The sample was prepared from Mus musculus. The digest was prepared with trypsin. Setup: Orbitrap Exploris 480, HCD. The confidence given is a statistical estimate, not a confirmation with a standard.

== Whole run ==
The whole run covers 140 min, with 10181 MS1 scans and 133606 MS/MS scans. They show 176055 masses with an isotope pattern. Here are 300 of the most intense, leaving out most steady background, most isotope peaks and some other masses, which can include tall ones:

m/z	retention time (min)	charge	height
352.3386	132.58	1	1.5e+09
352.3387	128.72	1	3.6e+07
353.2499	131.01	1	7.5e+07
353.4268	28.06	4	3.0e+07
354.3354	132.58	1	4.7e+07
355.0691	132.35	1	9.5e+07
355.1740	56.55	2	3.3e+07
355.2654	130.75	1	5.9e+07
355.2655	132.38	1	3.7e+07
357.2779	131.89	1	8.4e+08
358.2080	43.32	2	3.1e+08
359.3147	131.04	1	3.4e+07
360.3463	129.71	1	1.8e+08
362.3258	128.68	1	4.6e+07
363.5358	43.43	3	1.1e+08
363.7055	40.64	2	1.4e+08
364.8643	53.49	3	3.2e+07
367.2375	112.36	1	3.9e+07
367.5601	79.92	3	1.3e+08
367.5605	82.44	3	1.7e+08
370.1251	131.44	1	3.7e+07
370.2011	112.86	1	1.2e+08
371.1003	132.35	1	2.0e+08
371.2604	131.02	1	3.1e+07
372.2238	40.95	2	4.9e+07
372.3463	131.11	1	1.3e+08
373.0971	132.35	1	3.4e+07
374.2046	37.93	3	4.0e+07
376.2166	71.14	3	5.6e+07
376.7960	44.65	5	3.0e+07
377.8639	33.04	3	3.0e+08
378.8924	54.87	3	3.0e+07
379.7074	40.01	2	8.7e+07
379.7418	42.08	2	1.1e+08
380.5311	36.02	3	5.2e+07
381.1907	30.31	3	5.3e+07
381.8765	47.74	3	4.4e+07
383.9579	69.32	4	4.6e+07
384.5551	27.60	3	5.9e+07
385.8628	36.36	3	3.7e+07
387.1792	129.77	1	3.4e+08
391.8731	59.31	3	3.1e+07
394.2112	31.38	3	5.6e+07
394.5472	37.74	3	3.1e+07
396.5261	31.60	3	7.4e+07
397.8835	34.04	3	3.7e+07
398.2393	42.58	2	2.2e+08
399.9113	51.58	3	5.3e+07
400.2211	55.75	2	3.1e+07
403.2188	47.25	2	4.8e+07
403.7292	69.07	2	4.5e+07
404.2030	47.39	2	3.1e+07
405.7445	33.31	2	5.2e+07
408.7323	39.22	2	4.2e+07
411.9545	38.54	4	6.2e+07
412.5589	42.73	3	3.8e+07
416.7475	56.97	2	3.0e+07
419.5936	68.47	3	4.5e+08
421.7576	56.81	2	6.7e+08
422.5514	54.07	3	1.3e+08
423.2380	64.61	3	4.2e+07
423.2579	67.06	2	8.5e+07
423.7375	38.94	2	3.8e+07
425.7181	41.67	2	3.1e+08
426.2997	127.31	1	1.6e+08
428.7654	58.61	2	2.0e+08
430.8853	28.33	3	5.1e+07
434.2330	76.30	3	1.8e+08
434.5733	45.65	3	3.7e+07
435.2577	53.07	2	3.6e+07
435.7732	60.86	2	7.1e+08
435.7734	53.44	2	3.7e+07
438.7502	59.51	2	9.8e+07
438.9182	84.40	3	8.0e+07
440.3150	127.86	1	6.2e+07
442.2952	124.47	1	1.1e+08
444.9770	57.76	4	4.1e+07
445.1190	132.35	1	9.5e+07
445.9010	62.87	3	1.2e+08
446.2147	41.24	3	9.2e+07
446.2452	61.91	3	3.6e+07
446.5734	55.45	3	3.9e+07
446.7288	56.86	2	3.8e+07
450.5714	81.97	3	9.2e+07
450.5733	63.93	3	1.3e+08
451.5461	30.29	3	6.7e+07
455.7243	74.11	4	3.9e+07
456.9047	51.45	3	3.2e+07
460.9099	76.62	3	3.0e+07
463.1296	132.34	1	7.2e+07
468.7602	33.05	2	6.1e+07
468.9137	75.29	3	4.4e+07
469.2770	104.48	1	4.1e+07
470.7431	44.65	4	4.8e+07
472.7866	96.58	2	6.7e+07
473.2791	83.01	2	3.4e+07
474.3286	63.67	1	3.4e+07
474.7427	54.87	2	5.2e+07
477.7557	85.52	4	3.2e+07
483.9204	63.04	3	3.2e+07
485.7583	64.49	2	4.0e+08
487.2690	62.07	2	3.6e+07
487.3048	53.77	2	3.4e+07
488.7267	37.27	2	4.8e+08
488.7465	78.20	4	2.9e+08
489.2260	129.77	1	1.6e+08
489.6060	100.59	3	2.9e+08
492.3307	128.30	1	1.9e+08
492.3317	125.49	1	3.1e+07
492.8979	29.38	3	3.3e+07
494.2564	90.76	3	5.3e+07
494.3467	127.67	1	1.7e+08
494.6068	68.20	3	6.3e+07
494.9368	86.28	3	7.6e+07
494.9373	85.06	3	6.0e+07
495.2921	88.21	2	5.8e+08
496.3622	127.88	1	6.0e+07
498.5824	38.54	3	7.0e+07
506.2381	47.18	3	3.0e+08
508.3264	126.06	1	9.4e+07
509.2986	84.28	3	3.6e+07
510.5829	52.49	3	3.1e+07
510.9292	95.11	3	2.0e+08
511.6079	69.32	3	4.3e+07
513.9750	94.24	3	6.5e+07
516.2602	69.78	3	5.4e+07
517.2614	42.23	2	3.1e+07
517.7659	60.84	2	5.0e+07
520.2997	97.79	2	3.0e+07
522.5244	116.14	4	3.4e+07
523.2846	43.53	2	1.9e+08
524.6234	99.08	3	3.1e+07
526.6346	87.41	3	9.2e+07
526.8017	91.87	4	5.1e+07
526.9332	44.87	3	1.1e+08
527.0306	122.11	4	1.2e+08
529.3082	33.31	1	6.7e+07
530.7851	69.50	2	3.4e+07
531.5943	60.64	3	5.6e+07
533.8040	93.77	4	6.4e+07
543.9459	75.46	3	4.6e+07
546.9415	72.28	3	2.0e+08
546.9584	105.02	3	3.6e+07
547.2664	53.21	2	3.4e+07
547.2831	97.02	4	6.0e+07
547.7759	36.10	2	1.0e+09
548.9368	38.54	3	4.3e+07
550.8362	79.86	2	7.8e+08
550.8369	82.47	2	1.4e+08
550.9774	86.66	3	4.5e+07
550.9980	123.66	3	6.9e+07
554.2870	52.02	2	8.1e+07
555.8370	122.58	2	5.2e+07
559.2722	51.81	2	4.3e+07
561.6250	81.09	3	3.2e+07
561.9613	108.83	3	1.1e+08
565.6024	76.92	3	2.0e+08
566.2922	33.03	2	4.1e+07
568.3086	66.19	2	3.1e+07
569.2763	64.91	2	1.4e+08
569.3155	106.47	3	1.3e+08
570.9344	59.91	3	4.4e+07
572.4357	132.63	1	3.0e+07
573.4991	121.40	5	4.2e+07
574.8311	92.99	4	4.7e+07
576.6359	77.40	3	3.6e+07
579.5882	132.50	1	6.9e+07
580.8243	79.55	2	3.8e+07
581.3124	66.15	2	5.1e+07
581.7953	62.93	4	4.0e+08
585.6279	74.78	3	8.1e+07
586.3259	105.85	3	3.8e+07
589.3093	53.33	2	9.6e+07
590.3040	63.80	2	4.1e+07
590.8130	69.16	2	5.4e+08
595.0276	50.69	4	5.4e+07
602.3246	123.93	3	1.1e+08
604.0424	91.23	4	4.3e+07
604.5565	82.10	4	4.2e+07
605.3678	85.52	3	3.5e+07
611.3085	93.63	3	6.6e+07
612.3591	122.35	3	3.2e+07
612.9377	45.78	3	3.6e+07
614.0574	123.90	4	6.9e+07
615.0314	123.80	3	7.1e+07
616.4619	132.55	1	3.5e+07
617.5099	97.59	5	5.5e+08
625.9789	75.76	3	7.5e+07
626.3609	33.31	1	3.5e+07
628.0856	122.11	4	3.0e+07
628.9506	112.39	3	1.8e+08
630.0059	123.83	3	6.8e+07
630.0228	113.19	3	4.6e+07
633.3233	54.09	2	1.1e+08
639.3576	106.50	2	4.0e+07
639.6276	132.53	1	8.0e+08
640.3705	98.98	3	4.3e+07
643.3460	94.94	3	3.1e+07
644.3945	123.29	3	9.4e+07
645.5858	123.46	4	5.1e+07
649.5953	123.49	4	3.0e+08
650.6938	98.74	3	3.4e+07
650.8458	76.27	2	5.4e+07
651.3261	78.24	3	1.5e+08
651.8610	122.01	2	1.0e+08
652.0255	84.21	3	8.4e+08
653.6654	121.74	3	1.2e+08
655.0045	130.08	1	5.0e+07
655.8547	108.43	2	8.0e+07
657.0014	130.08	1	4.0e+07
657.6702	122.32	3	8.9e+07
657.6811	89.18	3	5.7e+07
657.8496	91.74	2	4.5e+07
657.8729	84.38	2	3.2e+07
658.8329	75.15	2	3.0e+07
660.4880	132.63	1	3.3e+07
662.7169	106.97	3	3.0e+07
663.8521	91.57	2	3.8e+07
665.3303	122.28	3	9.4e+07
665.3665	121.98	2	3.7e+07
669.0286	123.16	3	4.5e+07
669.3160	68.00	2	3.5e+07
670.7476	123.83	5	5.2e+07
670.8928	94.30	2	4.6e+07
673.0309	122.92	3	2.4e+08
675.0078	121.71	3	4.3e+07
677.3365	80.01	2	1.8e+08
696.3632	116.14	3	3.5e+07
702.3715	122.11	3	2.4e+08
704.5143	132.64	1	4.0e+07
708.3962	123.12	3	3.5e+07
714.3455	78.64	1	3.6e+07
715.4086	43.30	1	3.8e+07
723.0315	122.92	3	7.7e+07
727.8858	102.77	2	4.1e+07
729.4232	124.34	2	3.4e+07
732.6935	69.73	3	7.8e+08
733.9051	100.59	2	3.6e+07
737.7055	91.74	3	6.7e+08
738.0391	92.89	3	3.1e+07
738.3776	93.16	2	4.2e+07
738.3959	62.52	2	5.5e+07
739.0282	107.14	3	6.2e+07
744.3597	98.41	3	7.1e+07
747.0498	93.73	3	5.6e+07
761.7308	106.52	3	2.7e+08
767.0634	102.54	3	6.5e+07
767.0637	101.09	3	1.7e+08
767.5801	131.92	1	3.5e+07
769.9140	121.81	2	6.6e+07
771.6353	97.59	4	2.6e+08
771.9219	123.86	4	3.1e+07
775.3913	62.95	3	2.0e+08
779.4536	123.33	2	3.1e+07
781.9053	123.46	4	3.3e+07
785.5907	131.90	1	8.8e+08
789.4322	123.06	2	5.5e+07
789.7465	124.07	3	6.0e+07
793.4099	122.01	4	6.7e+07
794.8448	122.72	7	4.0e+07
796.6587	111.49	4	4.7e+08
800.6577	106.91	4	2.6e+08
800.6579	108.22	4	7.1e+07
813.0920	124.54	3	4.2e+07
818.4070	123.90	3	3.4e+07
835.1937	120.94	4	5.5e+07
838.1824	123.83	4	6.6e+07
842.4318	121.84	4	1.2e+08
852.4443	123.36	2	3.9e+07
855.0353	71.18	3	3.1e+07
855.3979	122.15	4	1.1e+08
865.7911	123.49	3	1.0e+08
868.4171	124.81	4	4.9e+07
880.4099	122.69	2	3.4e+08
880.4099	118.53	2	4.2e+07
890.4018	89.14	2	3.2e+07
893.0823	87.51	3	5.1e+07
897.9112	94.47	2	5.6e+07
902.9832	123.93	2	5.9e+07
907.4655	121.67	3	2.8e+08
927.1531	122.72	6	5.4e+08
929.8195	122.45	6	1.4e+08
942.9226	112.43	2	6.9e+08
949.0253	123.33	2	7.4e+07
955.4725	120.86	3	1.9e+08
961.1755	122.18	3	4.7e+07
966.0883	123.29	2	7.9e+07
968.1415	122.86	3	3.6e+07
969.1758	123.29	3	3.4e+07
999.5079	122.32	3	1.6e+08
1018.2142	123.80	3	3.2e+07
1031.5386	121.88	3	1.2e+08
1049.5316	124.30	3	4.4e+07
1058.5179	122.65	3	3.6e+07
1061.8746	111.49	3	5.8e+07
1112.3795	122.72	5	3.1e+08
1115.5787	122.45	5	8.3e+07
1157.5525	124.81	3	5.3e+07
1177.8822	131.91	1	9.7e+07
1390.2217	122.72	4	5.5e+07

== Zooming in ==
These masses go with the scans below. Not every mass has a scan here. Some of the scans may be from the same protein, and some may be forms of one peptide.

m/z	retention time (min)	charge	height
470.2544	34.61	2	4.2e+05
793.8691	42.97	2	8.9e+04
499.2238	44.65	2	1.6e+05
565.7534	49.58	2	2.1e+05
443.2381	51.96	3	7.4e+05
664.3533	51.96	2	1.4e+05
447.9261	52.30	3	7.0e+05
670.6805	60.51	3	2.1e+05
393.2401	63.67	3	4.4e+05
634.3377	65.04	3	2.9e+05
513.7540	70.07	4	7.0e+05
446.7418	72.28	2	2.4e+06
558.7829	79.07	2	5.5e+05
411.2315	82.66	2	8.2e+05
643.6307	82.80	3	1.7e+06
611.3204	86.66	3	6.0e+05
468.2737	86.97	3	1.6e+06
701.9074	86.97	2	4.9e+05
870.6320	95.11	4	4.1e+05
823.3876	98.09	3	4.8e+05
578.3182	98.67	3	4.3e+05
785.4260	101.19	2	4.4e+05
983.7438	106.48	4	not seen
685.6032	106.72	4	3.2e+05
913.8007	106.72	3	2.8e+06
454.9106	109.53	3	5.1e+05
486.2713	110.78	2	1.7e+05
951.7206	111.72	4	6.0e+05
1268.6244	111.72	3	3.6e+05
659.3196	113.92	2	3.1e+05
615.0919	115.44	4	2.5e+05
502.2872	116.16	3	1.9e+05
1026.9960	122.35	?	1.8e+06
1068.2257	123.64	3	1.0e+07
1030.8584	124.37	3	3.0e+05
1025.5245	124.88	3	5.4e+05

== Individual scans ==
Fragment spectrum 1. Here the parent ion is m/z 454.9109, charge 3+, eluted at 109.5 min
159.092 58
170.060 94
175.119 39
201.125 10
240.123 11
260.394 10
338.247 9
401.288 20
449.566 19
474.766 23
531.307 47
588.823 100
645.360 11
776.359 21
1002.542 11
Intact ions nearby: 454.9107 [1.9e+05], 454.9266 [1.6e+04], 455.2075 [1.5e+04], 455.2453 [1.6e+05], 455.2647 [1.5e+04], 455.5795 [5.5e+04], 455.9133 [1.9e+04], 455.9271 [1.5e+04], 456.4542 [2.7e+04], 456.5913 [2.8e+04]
Best match: WDLFREDLLR
Match probability: 99%
Lower-ranked matches: n/a
Source protein: Protein O-glucosyltransferase 1 (Poglut1, Q8BYB9)
Fragment matches:
y1	175.119
y3	401.288
y5	645.360
y7^2	474.766
y8^2	531.307
y9^2	588.823
imm. W	159.092

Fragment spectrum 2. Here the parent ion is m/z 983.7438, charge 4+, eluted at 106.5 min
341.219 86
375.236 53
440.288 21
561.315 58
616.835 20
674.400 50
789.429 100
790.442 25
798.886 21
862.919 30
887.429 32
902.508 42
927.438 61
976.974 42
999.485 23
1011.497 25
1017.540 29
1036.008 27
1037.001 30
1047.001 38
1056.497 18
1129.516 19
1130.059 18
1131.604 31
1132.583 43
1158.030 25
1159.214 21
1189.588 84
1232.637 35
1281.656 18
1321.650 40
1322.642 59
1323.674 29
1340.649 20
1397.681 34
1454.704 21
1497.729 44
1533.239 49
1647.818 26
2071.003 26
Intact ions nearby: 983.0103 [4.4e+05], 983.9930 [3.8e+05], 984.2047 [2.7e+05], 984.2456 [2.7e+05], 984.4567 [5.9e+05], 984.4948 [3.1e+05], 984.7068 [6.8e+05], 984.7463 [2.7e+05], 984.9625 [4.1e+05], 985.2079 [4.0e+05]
Best match: LQVVQADIASIDSDAVVHPTNTDFYTGGEVGNTLEKK
Match probability: 90%
Lower-ranked matches: n/a
Source protein: Core histone macro-H2A.1 (Macroh2a1, Q9QZQ8)
Fragment matches:
y9	1017.540
y11	1131.604
y12	1232.637
y12^2	616.835
y19	2071.003
y19^2	1036.008
y26^2	1397.681
y28^2	1497.729
y29^2	1533.239
b3	341.219
b4	440.288
b13-NH3	1323.674
Probable co-eluting peptide: NLHTHHFPSPLSNNQEVSAFGEDGEGDDLDLWTVR (4+, m/z 984.21): y3 375.236, y4 561.315, y5 674.400, y6 789.429, b7 887.429, y7 902.508, y10 1189.588, b11 1281.656

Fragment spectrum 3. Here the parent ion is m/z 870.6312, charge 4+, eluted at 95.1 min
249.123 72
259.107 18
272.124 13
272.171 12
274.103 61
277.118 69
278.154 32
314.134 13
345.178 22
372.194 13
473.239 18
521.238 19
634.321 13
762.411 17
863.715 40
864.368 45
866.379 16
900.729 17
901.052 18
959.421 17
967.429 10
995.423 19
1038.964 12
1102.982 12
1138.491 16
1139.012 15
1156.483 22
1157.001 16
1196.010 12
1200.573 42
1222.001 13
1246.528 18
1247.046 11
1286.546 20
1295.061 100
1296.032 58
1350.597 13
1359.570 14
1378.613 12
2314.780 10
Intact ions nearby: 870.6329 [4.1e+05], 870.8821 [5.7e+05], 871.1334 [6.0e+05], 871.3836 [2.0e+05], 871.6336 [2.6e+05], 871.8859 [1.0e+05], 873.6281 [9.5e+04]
Best match: EFITGDVEPTDAESAWHSENEEEDKLAGDMK
Match probability: 90%
Lower-ranked matches: n/a
Source protein: Nucleosome assembly protein 1-like 4 (Nap1l4, Q78ZA7)
Fragment matches:
y2	278.154
y5	521.238
y6	634.321
y7	762.411
y12	1378.613
y15^2	866.379
y16^2	959.421
y19^2	1102.982
y20^2	1138.491
y21^2	1196.010
y22^2	1246.528
y23^2	1295.061
y23^3	863.715
b2	277.118
b24^2	1359.570
y23-NH3^2	1286.546
b2-H2O	259.107
b3-H2O	372.194
b4-H2O	473.239
a2	249.123
internal GDV	272.124
internal TGD	274.103
internal PTD	314.134

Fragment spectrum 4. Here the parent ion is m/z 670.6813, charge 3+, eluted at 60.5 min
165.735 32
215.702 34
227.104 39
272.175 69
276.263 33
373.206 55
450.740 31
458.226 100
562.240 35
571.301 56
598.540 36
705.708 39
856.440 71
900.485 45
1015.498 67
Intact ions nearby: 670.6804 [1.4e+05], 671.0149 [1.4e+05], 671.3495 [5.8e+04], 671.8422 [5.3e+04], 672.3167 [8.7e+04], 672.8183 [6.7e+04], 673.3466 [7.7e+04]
Best match: WLKDNQPLDAKDVNPEK
Match probability: 60%
Lower-ranked matches: something else (40%)
Source protein: Hereditary hemochromatosis protein homolog (Hfe, P70387), if the peptide is right
Fragment matches:
y3	373.206
y8	900.485
y8^2	450.740
y9	1015.498
a2	272.175

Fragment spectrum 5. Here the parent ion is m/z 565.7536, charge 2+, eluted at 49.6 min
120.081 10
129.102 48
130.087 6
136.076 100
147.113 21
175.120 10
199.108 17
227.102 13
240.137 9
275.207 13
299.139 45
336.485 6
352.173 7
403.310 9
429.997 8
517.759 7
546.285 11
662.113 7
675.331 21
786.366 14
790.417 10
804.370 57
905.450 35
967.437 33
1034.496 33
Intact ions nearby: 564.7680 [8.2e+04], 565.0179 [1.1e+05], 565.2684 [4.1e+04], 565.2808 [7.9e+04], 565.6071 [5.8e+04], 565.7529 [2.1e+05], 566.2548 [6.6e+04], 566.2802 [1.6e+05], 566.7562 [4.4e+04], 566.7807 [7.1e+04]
Best match: YYEEELER
Match probability: 99%
Lower-ranked matches: n/a
Source protein: Oligophrenin-1 (Ophn1, Q99J31)
Fragment matches:
y1	175.120
y4	546.285
y5	675.331
y6	804.370
y7	967.437
y6-H2O	786.366
a2	299.139
imm. Y	136.076

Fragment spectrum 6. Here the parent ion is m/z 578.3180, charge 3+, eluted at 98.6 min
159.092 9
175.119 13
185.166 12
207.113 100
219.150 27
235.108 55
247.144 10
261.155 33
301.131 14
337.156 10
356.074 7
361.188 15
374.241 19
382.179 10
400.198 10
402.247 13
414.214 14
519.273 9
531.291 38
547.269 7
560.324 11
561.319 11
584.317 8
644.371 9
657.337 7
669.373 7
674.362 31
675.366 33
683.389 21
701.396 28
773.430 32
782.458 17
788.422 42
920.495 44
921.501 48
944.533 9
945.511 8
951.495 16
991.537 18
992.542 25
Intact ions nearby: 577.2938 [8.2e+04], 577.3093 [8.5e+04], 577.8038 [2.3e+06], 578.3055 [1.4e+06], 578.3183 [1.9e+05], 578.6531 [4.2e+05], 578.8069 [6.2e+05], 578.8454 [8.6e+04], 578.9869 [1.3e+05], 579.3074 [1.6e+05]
Best match: LGLHYVVYSGLENIR
Match probability: 99%
Lower-ranked matches: n/a
Source protein: NmrA-like family domain-containing protein 1 (Nmral1, Q8K2T1)
Fragment matches:
y1	175.119
y3	402.247
y4	531.291
y5	644.371
y6	701.396
y7	788.422
y8	951.495
b5	584.317
b6	683.389
b7	782.458
b8	945.511
internal HYV	400.198
internal LHY	414.214
Probable co-eluting peptide: YAFVNWINK (2+, m/z 577.80): b2 235.108, y2 261.155, y3 374.241, b3 382.179, y4 560.324, y5 674.362, y6 773.430, y7 920.495, y8 991.537

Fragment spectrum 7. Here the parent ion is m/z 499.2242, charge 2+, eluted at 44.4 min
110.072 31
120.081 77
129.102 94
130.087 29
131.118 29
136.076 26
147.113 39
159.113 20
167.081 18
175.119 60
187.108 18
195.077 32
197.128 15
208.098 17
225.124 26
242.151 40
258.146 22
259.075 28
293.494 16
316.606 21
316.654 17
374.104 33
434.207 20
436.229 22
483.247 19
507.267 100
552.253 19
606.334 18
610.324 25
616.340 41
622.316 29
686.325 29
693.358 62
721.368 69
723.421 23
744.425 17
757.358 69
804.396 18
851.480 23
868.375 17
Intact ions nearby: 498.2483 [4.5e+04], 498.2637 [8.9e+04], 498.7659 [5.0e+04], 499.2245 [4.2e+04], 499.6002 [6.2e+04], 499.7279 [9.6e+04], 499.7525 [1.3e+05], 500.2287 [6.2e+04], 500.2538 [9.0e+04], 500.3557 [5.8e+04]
Best match: EM(ox)DVANFR
Match probability: 99%
Lower-ranked matches: n/a
Source protein: Paladin (Pald1, P70261)
Fragment matches:
y1	175.119
y3	436.229
y4	507.267
y5	606.334
y6	721.368
y7-CH4SO	804.396
b2-H2O	259.075
b3-H2O	374.104
imm. F	120.081

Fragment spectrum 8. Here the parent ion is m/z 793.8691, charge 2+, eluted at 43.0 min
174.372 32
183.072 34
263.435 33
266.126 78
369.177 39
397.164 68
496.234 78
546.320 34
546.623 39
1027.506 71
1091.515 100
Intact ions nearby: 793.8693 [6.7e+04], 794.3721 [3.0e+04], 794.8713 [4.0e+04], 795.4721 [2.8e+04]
Best match: AGHMVPSDQGEM(ox)ALK
Match probability: 60%
Lower-ranked matches: something else (40%)
Source protein: Retinoid-inducible serine carboxypeptidase (Scpep1, Q920A5), if the peptide is right
Fragment matches:
y10	1091.515
b3	266.126
b4	397.164
b5	496.234
y10-CH4SO	1027.506

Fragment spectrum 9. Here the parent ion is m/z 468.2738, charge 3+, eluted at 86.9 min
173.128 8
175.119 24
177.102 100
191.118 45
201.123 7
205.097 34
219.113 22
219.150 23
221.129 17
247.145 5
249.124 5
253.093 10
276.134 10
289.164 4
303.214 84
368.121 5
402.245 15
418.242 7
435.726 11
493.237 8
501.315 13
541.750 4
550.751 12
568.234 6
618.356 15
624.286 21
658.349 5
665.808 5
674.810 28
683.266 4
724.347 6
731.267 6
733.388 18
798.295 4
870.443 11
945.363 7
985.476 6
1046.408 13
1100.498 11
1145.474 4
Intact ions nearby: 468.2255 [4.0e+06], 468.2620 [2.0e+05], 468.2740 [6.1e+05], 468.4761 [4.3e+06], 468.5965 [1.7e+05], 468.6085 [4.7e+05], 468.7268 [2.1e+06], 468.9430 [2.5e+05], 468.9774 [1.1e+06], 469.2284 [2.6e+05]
Best match: VLKEIDGFVLNR
Match probability: 90%
Lower-ranked matches: n/a
Source protein: Lambda-crystallin homolog (Cryl1, Q99KP3)
Fragment matches:
y1	175.119
y2	289.164
y3	402.245
y4	501.315

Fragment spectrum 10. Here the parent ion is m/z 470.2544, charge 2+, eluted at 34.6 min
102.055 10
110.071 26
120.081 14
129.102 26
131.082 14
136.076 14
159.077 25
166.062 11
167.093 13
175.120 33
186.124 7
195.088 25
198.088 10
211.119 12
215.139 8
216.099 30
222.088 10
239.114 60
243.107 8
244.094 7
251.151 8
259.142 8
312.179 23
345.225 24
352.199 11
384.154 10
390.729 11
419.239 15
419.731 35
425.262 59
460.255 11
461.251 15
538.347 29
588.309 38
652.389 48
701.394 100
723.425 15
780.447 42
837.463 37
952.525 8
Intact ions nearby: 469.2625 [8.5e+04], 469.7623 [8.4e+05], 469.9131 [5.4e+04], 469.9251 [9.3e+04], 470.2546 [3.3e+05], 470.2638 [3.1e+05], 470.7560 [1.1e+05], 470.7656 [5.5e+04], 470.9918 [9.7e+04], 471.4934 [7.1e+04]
Best match: THLQDLGR
Match probability: 99%
Lower-ranked matches: n/a
Source protein: SH3 domain-binding protein 1 (Sh3bp1, P55194)
Fragment matches:
y1	175.120
y3	345.225
y4	460.255
y5	588.309
y6	701.394
y7^2	419.731
b2	239.114
b3	352.199
a2	211.119
precursor-H2O^2	461.251
internal QD-CO	216.099
internal QD	244.094
internal HL	251.151
imm. H	110.071

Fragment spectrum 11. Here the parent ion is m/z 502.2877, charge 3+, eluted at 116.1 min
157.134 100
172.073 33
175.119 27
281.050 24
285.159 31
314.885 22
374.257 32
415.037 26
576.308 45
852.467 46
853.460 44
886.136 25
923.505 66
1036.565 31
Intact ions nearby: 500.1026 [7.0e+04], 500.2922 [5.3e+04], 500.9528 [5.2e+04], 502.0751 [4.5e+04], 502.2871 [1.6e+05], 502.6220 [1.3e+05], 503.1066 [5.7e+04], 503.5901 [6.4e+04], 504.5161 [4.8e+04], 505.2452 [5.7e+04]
Best match: ALGNILAYLSDAKR
Match probability: 90%
Lower-ranked matches: n/a
Source protein: Paladin (Pald1, P70261)
Fragment matches:
y1	175.119
y3	374.257
y5	576.308
y7	852.467
y8	923.505
y9	1036.565
a2	157.134
internal GN	172.073
internal LGN	285.159

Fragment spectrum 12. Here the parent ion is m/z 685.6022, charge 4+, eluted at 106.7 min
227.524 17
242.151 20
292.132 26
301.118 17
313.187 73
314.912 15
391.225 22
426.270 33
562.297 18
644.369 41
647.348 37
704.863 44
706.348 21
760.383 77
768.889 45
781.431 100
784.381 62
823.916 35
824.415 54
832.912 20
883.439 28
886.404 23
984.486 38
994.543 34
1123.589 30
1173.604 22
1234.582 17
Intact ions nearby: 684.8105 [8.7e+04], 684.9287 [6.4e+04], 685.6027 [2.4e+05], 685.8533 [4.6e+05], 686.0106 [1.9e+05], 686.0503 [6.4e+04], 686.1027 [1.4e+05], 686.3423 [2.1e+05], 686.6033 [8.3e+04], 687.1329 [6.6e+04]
Best match: AIQIMYQNLQQDGLENVHLEQVR
Match probability: 90%
Lower-ranked matches: n/a
Source protein: Carboxypeptidase Q (Cpq, Q9WVJ3)
Fragment matches:
y5	644.369
y6	781.431
y6^2	391.225
y8	994.543
y9	1123.589
y9^2	562.297
y11^2	647.348
y12^2	704.863
y13^2	768.889
y14^2	832.912
b3	313.187
b4	426.270
y13-NH3^2	760.383
y14-H2O^2	823.916
y14-NH3^2	824.415
internal IQ	242.151

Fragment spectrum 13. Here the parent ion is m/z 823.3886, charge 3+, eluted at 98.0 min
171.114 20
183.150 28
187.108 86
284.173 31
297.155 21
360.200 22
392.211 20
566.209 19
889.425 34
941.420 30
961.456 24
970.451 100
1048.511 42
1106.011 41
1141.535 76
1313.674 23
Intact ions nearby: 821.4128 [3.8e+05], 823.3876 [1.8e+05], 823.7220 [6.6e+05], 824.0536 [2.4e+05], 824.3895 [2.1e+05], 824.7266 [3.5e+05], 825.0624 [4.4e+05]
Best match: SVADGVYETSFFVNRDYSFHK
Match probability: 90%
Lower-ranked matches: n/a
Source protein: H-2 class II histocompatibility antigen, A-B alpha chain (H2-Aa, P14434)
Fragment matches:
y2	284.173
y15^2	970.451
y17^2	1048.511
y18^2	1106.011
y19^2	1141.535
b2	187.108
y15-H2O^2	961.456
internal VA	171.114

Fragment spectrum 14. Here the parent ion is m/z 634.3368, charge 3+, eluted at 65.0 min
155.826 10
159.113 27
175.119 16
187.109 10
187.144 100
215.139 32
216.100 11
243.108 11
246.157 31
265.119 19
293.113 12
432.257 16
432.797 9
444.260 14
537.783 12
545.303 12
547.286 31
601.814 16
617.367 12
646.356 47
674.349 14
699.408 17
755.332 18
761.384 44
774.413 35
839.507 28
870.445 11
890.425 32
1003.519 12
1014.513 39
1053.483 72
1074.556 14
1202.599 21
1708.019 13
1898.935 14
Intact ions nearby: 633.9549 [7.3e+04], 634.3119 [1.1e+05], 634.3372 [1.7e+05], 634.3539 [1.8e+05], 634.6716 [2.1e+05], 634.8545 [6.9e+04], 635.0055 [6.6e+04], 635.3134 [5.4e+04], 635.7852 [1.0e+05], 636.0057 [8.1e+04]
Best match: KESQLLEADLQVDKER
Match probability: 90%
Lower-ranked matches: n/a
Source protein: Oligophrenin-1 (Ophn1, Q99J31)
Fragment matches:
y1	175.119
y3	432.257
y4	547.286
y5	646.356
y6	774.413
y10	1202.599
y10^2	601.814
b6	699.408
b9	1014.513
Probable co-eluting peptide: TLYESELADAR (2+, m/z 634.31): b2 215.139, y2 246.157, y5 545.303, y6 674.349, y7 761.384, y8 890.425, y9 1053.483

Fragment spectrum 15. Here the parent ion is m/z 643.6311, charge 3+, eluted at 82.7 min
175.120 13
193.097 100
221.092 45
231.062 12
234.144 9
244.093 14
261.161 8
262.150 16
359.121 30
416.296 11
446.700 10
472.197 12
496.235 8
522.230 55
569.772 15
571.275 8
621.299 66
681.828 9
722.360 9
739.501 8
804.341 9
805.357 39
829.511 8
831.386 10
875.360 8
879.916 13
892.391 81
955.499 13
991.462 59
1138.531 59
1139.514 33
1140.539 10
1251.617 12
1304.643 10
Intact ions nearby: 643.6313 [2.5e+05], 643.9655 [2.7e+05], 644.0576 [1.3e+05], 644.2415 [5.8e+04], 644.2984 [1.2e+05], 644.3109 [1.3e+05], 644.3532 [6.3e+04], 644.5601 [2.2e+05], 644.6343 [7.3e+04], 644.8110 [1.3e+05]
Best match: GYVDDQLFVSYNHESR
Match probability: 99%
Lower-ranked matches: n/a
Source protein: Hereditary hemochromatosis protein homolog (Hfe, P70387)
Fragment matches:
y1	175.120
y2	262.150
y6	805.357
y7	892.391
y7^2	446.700
y8	991.462
y8^2	496.235
y9	1138.531
y9^2	569.772
y10	1251.617
b2	221.092
y7-NH3	875.360
y11-NH3^2	681.828
a2	193.097
internal DD	231.062
internal DQ	244.093
internal LF	261.161
internal DDQ	359.121

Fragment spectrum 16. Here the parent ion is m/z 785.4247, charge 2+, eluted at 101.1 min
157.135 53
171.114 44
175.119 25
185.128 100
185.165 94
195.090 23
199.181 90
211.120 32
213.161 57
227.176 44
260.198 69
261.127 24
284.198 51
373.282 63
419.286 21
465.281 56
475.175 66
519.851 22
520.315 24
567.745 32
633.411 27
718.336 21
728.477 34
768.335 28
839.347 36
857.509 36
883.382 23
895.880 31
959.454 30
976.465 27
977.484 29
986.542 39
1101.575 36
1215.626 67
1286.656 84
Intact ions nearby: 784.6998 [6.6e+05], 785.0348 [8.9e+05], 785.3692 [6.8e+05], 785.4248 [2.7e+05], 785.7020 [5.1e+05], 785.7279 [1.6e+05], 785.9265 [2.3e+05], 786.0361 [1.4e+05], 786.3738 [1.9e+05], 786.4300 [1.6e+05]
Best match: LAVANDEELNQLLK
Match probability: 99%
Lower-ranked matches: n/a
Source protein: Core histone macro-H2A.1 (Macroh2a1, Q9QZQ8) (or a close relative)
Fragment matches:
y2	260.198
y3	373.282
y6	728.477
y7	857.509
y8	986.542
y9	1101.575
y10	1215.626
y11	1286.656
b2	185.128
b3	284.198
a2	157.135
internal AV	171.114
internal LL-CO	199.181
internal LL	227.176

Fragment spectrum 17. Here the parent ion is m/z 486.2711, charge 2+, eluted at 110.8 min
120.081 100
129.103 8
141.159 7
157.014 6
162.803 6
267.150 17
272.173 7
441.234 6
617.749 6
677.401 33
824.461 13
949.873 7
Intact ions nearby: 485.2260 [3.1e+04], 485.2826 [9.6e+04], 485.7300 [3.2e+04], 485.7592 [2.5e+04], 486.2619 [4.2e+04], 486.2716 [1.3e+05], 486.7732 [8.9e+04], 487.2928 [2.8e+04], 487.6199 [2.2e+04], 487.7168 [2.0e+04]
Best match: FFFNLGVK
Match probability: 75%
Lower-ranked matches: something else (25%)
Source protein: OTU domain-containing protein 4 (Otud4, B2RRE7), if the peptide is right
Fragment matches:
y6	677.401
y7	824.461
y1-H2O	129.103
a2	267.150
imm. F	120.081

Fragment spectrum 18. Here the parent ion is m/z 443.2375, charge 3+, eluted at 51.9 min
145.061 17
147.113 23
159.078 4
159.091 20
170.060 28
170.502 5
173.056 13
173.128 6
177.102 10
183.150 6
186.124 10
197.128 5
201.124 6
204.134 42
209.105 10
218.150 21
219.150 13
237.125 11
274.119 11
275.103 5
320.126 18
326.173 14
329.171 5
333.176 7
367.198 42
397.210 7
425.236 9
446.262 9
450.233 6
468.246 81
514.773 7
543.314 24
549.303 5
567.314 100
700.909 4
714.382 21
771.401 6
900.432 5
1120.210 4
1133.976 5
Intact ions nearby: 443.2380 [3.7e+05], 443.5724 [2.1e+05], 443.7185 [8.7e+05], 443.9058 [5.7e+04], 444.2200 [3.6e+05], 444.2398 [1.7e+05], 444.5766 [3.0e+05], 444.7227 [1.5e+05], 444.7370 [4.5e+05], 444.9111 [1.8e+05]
Best match: WLKDNQPLDAK
Match probability: 99%
Lower-ranked matches: n/a
Source protein: Hereditary hemochromatosis protein homolog (Hfe, P70387)
Fragment matches:
y1	147.113
y2	218.150
y3	333.176
y4	446.262
y5	543.314
y9^2	514.773
b5^2	329.171
y2-NH3	201.124
imm. W	159.091
Probable co-eluting peptide: DGFVTYGK (2+, m/z 443.72): b2 173.056, y2 204.134, b3 320.126, y3 367.198, y4 468.246, y5 567.314, y6 714.382, y7 771.401

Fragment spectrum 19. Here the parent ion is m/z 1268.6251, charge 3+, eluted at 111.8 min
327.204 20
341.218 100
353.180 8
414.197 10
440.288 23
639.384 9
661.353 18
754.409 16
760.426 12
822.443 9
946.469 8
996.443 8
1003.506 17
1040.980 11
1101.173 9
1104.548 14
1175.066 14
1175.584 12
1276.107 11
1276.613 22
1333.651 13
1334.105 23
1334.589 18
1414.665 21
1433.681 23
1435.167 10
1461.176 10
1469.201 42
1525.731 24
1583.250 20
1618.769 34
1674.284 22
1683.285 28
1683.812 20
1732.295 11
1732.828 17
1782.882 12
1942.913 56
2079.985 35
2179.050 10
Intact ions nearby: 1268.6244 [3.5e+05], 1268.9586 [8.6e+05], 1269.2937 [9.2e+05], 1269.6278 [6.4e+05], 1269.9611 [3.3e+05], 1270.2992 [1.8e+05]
Against scan 2, the neutral mass is about 128.09 Da lighter. Recurring here: that scan's b3 and b4. Moved by the same mass, divided by the ion's charge: that scan's y11 to 1003.506 (y10 here), y12 to 1104.548 (y11 here), y19 to 1942.913 (y18 here), y28^2 to 1433.681 (y27^2 here), y29^2 to 1469.201 (y28^2 here).
Best match: LQVVQADIASIDSDAVVHPTNTDFYTGGEVGNTLEK
Match probability: 99%
Lower-ranked matches: n/a
Source protein: Core histone macro-H2A.1 (Macroh2a1, Q9QZQ8)
Fragment matches:
y6	661.353
y7	760.426
y9	946.469
y10	1003.506
y11	1104.548
y13	1414.665
y18	1942.913
y19	2079.985
y20	2179.050
y22^2	1175.066
y24^2	1276.107
y27^2	1433.681
y28^2	1469.201
y29^2	1525.731
y30^2	1583.250
y31^2	1618.769
y33^2	1732.295
b3	341.218
b4	440.288
b6	639.384
b7	754.409
y32-NH3^2	1674.284
internal QVV	327.204
internal VQAD	414.197
y24^2 iso1	1276.613

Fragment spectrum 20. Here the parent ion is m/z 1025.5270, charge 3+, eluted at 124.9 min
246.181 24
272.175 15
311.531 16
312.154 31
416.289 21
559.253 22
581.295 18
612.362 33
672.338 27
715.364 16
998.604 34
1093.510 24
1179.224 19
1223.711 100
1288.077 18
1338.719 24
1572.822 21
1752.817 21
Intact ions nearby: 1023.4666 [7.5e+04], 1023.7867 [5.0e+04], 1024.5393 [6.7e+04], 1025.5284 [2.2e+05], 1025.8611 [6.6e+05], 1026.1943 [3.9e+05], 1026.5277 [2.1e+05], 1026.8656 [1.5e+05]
Best match: ETVWMLPEFGQLASFDPQGGLQNIAVVK
Match probability: 60%
Lower-ranked matches: something else (40%)
Source protein: H-2 class II histocompatibility antigen, A-B alpha chain (H2-Aa, P14434), if the peptide is right
Fragment matches:
y2	246.181
y4	416.289
y10	998.604
y12	1223.711
y12^2	612.362
y13	1338.719
y15	1572.822
b3-H2O	312.154
internal PEFGQ	559.253
internal PEFGQL	672.338

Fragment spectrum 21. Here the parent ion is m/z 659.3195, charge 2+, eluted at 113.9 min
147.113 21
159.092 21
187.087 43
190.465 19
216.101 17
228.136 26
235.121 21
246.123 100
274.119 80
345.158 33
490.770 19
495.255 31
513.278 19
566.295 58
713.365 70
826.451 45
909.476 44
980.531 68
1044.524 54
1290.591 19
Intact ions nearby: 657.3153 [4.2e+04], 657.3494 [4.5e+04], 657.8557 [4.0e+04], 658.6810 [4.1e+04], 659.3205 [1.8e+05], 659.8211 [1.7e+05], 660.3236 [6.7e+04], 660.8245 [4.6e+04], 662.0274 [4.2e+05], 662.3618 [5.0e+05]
Best match: SWAM(ox)LFASGGFK
Match probability: 99%
Lower-ranked matches: n/a
Source protein: Lambda-crystallin homolog (Cryl1, Q99KP3)
Fragment matches:
y1	147.113
y5	495.255
y6	566.295
y7	713.365
y8	826.451
y10	1044.524
b2	274.119
b3	345.158
a2	246.123
internal ASG	216.101
imm. W	159.092

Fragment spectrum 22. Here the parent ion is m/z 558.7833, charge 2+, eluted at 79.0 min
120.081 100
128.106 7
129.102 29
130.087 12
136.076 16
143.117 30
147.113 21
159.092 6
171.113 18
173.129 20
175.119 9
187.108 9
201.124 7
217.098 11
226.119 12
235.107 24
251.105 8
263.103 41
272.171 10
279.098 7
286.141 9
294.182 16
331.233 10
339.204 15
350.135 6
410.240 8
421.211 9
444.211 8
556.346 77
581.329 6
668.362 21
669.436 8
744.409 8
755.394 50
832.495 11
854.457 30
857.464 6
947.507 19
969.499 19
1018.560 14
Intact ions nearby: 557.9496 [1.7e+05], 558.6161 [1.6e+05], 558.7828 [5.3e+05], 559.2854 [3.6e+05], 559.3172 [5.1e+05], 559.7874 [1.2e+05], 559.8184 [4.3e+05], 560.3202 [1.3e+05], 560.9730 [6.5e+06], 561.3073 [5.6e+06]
Best match: FDVSSTSVFK
Match probability: 99%
Lower-ranked matches: n/a
Source protein: Protein Niban 2 (Niban2, Q8R1F1)
Fragment matches:
y1	147.113
y2	294.182
y5	581.329
y6	668.362
y7	755.394
y8	854.457
b2	263.103
y1-H2O	129.102
y1-NH3	130.087
a2	235.107
internal VS	187.108
imm. F	120.081

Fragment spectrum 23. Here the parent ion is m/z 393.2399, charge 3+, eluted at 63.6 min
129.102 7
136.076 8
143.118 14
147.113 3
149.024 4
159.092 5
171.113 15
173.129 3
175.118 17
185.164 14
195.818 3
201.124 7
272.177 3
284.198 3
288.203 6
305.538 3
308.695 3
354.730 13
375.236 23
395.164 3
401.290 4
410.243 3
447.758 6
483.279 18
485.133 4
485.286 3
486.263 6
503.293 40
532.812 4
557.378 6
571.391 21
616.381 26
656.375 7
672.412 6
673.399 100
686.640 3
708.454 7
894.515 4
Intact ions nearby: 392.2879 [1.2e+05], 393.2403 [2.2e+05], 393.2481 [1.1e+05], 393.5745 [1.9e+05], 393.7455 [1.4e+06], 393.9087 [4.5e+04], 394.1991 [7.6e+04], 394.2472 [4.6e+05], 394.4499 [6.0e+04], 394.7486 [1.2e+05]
Best match: LVAGEHGLIIR
Match probability: 99%
Lower-ranked matches: n/a
Source protein: Nardilysin (Nrdc, Q8BHG1)
Fragment matches:
y1	175.118
y2	288.203
y3	401.290
y5	571.391
y6	708.454
y6^2	354.730
y8	894.515
y8^2	447.758
y9^2	483.279
y10^2	532.812
b3	284.198
y7-H2O^2	410.243
a2	185.164
internal AGEH	395.164

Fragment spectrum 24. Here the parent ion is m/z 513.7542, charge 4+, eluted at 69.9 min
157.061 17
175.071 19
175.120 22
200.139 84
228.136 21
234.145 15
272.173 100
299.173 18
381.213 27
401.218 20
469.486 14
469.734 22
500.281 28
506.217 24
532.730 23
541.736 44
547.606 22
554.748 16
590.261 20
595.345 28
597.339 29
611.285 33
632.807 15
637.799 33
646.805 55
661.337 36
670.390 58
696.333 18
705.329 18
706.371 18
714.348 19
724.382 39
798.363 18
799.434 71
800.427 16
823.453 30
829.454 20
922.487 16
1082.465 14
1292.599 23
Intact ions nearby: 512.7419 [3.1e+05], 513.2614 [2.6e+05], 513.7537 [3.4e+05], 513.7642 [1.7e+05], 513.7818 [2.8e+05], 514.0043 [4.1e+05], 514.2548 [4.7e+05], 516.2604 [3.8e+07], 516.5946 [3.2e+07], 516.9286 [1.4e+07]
Best match: IPHWERGEESAVM(ox)LEPR
Match probability: 90%
Lower-ranked matches: n/a
Source protein: Carboxypeptidase Q (Cpq, Q9WVJ3)
Fragment matches:
y1	175.120
y2	272.173
y3	401.218
y5	661.337
b10^2	611.285
b11	1292.599
b11^2	646.805
b12^2	696.333
y5-CH4SO	597.339
b11-H2O^2	637.799

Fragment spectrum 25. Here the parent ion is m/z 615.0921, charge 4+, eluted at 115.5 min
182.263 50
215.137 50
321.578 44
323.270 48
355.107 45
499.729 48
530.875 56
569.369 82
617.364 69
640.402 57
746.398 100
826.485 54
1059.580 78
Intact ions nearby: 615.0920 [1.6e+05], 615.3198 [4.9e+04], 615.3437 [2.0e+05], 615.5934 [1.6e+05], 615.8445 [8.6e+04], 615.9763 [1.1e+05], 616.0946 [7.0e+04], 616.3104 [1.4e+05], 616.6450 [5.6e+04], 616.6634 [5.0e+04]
Best match: KVVLEAADETTLKELAETLQQK
Match probability: 60%
Lower-ranked matches: something else (40%)
Source protein: Putative peptidyl-tRNA hydrolase PTRHD1 (Ptrhd1, D3Z4S3), if the peptide is right
Fragment matches:
y5	617.364
y6	746.398
y9	1059.580
b5	569.369
b6	640.402

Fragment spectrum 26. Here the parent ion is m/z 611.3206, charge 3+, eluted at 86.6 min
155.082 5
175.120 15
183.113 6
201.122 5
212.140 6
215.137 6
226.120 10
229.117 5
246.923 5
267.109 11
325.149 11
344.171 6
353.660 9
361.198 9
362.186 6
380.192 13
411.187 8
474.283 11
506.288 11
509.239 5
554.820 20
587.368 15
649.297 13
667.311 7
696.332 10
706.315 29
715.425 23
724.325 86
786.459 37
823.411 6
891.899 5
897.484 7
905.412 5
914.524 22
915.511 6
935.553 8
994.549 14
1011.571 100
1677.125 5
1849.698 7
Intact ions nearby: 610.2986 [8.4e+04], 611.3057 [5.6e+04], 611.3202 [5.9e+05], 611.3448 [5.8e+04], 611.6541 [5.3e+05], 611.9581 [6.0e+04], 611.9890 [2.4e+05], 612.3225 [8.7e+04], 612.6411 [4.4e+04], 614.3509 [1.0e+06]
Best match: HEIEGTGPPQAQLLWR
Match probability: 99%
Lower-ranked matches: n/a
Source protein: Protein Niban 2 (Niban2, Q8R1F1)
Fragment matches:
y1	175.120
y2	361.198
y3	474.283
y4	587.368
y5	715.425
y6	786.459
y7	914.524
y8	1011.571
y8^2	506.288
y9^2	554.820
b2	267.109
b3	380.192
b4	509.239
b6	667.311
b7	724.325
b8^2	411.187
y2-NH3	344.171
y7-NH3	897.484
y8-NH3	994.549
b3-H2O	362.186
b6-H2O	649.297
b6-H2O^2	325.149
b7-H2O	706.315
b7-H2O^2	353.660
a7	696.332
internal GP	155.082
internal PQ	226.120

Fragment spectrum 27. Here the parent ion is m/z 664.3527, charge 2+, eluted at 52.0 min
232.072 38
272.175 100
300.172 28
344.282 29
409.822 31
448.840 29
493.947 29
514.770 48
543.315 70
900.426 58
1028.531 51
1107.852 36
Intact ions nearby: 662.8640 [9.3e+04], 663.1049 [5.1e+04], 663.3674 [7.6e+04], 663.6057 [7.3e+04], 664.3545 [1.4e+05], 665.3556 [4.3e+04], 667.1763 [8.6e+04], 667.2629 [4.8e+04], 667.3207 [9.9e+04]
Best match: WLKDNQPLDAK
Match probability: 90%
Lower-ranked matches: n/a
Source protein: Hereditary hemochromatosis protein homolog (Hfe, P70387)
Fragment matches:
y5	543.315
y8	900.426
y9	1028.531
y9^2	514.770
b2	300.172
a2	272.175

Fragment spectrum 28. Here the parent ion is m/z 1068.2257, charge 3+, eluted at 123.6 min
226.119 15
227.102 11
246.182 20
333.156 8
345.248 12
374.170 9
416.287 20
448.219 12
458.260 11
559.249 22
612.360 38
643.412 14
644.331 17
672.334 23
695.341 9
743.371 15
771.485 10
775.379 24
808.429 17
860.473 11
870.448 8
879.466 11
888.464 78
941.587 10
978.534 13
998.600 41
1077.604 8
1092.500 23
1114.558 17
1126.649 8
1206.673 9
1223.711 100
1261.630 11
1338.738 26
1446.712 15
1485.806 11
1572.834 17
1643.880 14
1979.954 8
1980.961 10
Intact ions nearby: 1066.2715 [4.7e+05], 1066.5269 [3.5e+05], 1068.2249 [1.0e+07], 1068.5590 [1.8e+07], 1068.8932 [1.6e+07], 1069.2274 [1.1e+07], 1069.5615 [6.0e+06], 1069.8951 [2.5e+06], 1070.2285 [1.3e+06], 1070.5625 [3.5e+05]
Best match: KETVWMLPEFGQLASFDPQGGLQNIAVVK
Match probability: 99%
Lower-ranked matches: n/a
Source protein: H-2 class II histocompatibility antigen, A-B alpha chain (H2-Aa, P14434)
Fragment matches:
y2	246.182
y3	345.248
y4	416.287
y6	643.412
y9	941.587
y10	998.600
y11	1126.649
y12	1223.711
y12^2	612.360
y13	1338.738
y14	1485.806
y15	1572.834
y16	1643.880
b4	458.260
b5	644.331
b6	775.379
b7	888.464
b9	1114.558
b10	1261.630
b12	1446.712
b17	1979.954
y12-NH3	1206.673
b7-H2O	870.448
a7	860.473
internal PQ	226.119
internal PE	227.102
internal FGQ	333.156
internal PEF	374.170
internal PEFGQ	559.249
internal PEFGQL	672.334
b17 iso1	1980.961

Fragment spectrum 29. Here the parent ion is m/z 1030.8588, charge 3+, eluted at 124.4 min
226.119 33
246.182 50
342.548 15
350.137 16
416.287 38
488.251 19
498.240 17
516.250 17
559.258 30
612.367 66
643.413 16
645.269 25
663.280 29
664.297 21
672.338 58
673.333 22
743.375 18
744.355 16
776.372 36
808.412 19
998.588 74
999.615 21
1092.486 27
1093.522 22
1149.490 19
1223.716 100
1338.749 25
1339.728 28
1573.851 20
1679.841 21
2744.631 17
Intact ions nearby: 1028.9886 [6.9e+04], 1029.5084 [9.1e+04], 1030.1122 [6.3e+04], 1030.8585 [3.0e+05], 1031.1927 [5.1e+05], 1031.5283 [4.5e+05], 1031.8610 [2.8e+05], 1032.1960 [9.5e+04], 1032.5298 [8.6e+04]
Relative to scan 28, this peptide measures about 112.10 Da lighter. The peaks in common include that scan's y2, y4, y6, y10, y12, y12^2 and y13. Moved by the same mass: scan 28's b6 to 663.280 (b5 here), b7 to 776.372 (b6 here).
Best match: ETVWM(ox)LPEFGQLASFDPQGGLQNIAVVK
Match probability: 90%
Lower-ranked matches: n/a
Source protein: H-2 class II histocompatibility antigen, A-B alpha chain (H2-Aa, P14434)
Fragment matches:
y2	246.182
y4	416.287
y6	643.413
y10	998.588
y12	1223.716
y12^2	612.367
y13	1338.749
b4	516.250
b5	663.280
b6	776.372
b4-H2O	498.240
b5-H2O	645.269
a4	488.251
internal PQ	226.119
internal SFD	350.137
internal PEFGQL	672.338

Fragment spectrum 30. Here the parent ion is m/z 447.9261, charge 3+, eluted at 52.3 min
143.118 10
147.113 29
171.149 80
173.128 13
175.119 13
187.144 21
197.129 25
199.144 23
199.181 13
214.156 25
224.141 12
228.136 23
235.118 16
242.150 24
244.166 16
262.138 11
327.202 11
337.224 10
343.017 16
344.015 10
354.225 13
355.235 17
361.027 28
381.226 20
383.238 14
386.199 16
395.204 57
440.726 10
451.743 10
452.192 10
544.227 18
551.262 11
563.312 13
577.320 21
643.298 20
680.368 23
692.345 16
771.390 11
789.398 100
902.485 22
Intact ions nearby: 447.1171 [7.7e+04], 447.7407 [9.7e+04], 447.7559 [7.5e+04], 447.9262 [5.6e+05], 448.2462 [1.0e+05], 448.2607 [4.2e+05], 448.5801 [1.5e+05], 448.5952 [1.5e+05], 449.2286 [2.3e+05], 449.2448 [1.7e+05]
Best match: VVQLLPDGHHVK
Match probability: 99%
Lower-ranked matches: n/a
Source protein: Paladin (Pald1, P70261)
Fragment matches:
y1	147.113
y3	383.238
y5	577.320
y6	692.345
y7	789.398
y7^2	395.204
y8	902.485
y8^2	451.743
b2	199.144
b3	327.202
y7-H2O	771.390
y7-H2O^2	386.199
y10-H2O^2	563.312
a2	171.149
internal QL-CO	214.156
internal VQ	228.136
internal QL	242.150
internal QLL	355.235
internal PDGHH	544.227
internal PDGHHV	643.298

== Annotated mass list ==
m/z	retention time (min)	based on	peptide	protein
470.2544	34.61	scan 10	THLQDLGR	Sh3bp1
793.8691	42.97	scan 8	AGHMVPSDQGEM(ox)ALK (uncertain)	Scpep1, if the peptide is right
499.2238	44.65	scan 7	EM(ox)DVANFR	Pald1
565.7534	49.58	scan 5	YYEEELER	Ophn1
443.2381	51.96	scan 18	WLKDNQPLDAK	Hfe
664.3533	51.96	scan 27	WLKDNQPLDAK	Hfe
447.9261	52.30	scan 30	VVQLLPDGHHVK	Pald1
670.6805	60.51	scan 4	WLKDNQPLDAKDVNPEK (uncertain)	Hfe, if the peptide is right
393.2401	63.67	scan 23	LVAGEHGLIIR	Nrdc
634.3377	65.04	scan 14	KESQLLEADLQVDKER	Ophn1
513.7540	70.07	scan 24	IPHWERGEESAVM(ox)LEPR	Cpq
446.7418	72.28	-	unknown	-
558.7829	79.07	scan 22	FDVSSTSVFK	Niban2
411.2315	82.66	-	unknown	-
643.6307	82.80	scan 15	GYVDDQLFVSYNHESR	Hfe
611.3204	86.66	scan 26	HEIEGTGPPQAQLLWR	Niban2
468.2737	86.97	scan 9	VLKEIDGFVLNR	Cryl1
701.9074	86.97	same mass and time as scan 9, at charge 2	VLKEIDGFVLNR	Cryl1
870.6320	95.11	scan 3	EFITGDVEPTDAESAWHSENEEEDKLAGDMK	Nap1l4
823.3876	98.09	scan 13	SVADGVYETSFFVNRDYSFHK	H2-Aa
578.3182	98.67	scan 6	LGLHYVVYSGLENIR	Nmral1
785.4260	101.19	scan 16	LAVANDEELNQLLK	Macroh2a1 (or a close relative)
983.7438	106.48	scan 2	LQVVQADIASIDSDAVVHPTNTDFYTGGEVGNTLEKK	Macroh2a1
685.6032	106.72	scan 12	AIQIMYQNLQQDGLENVHLEQVR	Cpq
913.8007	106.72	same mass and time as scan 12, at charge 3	AIQIMYQNLQQDGLENVHLEQVR	Cpq
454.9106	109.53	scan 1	WDLFREDLLR	Poglut1
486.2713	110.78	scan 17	FFFNLGVK (uncertain)	Otud4, if the peptide is right
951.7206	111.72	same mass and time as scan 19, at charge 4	LQVVQADIASIDSDAVVHPTNTDFYTGGEVGNTLEK	Macroh2a1
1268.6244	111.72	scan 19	LQVVQADIASIDSDAVVHPTNTDFYTGGEVGNTLEK	Macroh2a1
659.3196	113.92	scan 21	SWAM(ox)LFASGGFK	Cryl1
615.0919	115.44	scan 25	KVVLEAADETTLKELAETLQQK (uncertain)	Ptrhd1, if the peptide is right
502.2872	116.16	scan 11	ALGNILAYLSDAKR	Pald1
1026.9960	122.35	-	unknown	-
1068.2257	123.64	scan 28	KETVWMLPEFGQLASFDPQGGLQNIAVVK	H2-Aa
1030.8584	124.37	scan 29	ETVWM(ox)LPEFGQLASFDPQGGLQNIAVVK	H2-Aa
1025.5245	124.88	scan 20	ETVWMLPEFGQLASFDPQGGLQNIAVVK (uncertain)	H2-Aa, if the peptide is right

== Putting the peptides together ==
- Scans 2, 16 and 19: 3 peptides of Core histone macro-H2A.1 (Macroh2a1, Q9QZQ8). These scans cover residues 83-96 and 197-233 of its 369 residues. 1 of the peptides could also come from a close relative.
- Scans 5 and 14: 2 peptides of Oligophrenin-1 (Ophn1, Q99J31). These scans cover residues 24-31 and 156-171 of its 802 residues.
- Scans 7, 11 and 30: 3 peptides of Paladin (Pald1, P70261). These scans cover residues 503-510, 527-540 and 715-726 of its 859 residues.
- Scans 9 and 21: 2 peptides of Lambda-crystallin homolog (Cryl1, Q99KP3). These scans cover residues 20-31 and 186-197 of its 319 residues.
- Scans 12 and 24: 2 peptides of Carboxypeptidase Q (Cpq, Q9WVJ3). These scans cover residues 85-124 of its 470 residues.
- Scans 13, 28 and 29: 3 peptides of H-2 class II histocompatibility antigen, A-B alpha chain (H2-Aa, P14434). These scans cover residues 66-94 and 154-174 of its 256 residues. Scan 20 may belong here too.
- Scans 15, 18 and 27: 2 peptides of Hereditary hemochromatosis protein homolog (Hfe, P70387). These scans cover residues 55-70 and 251-261 of its 359 residues. Scan 4 may belong here too.
- Scans 22 and 26: 2 peptides of Protein Niban 2 (Niban2, Q8R1F1). These scans cover residues 46-61 and 421-430 of its 749 residues.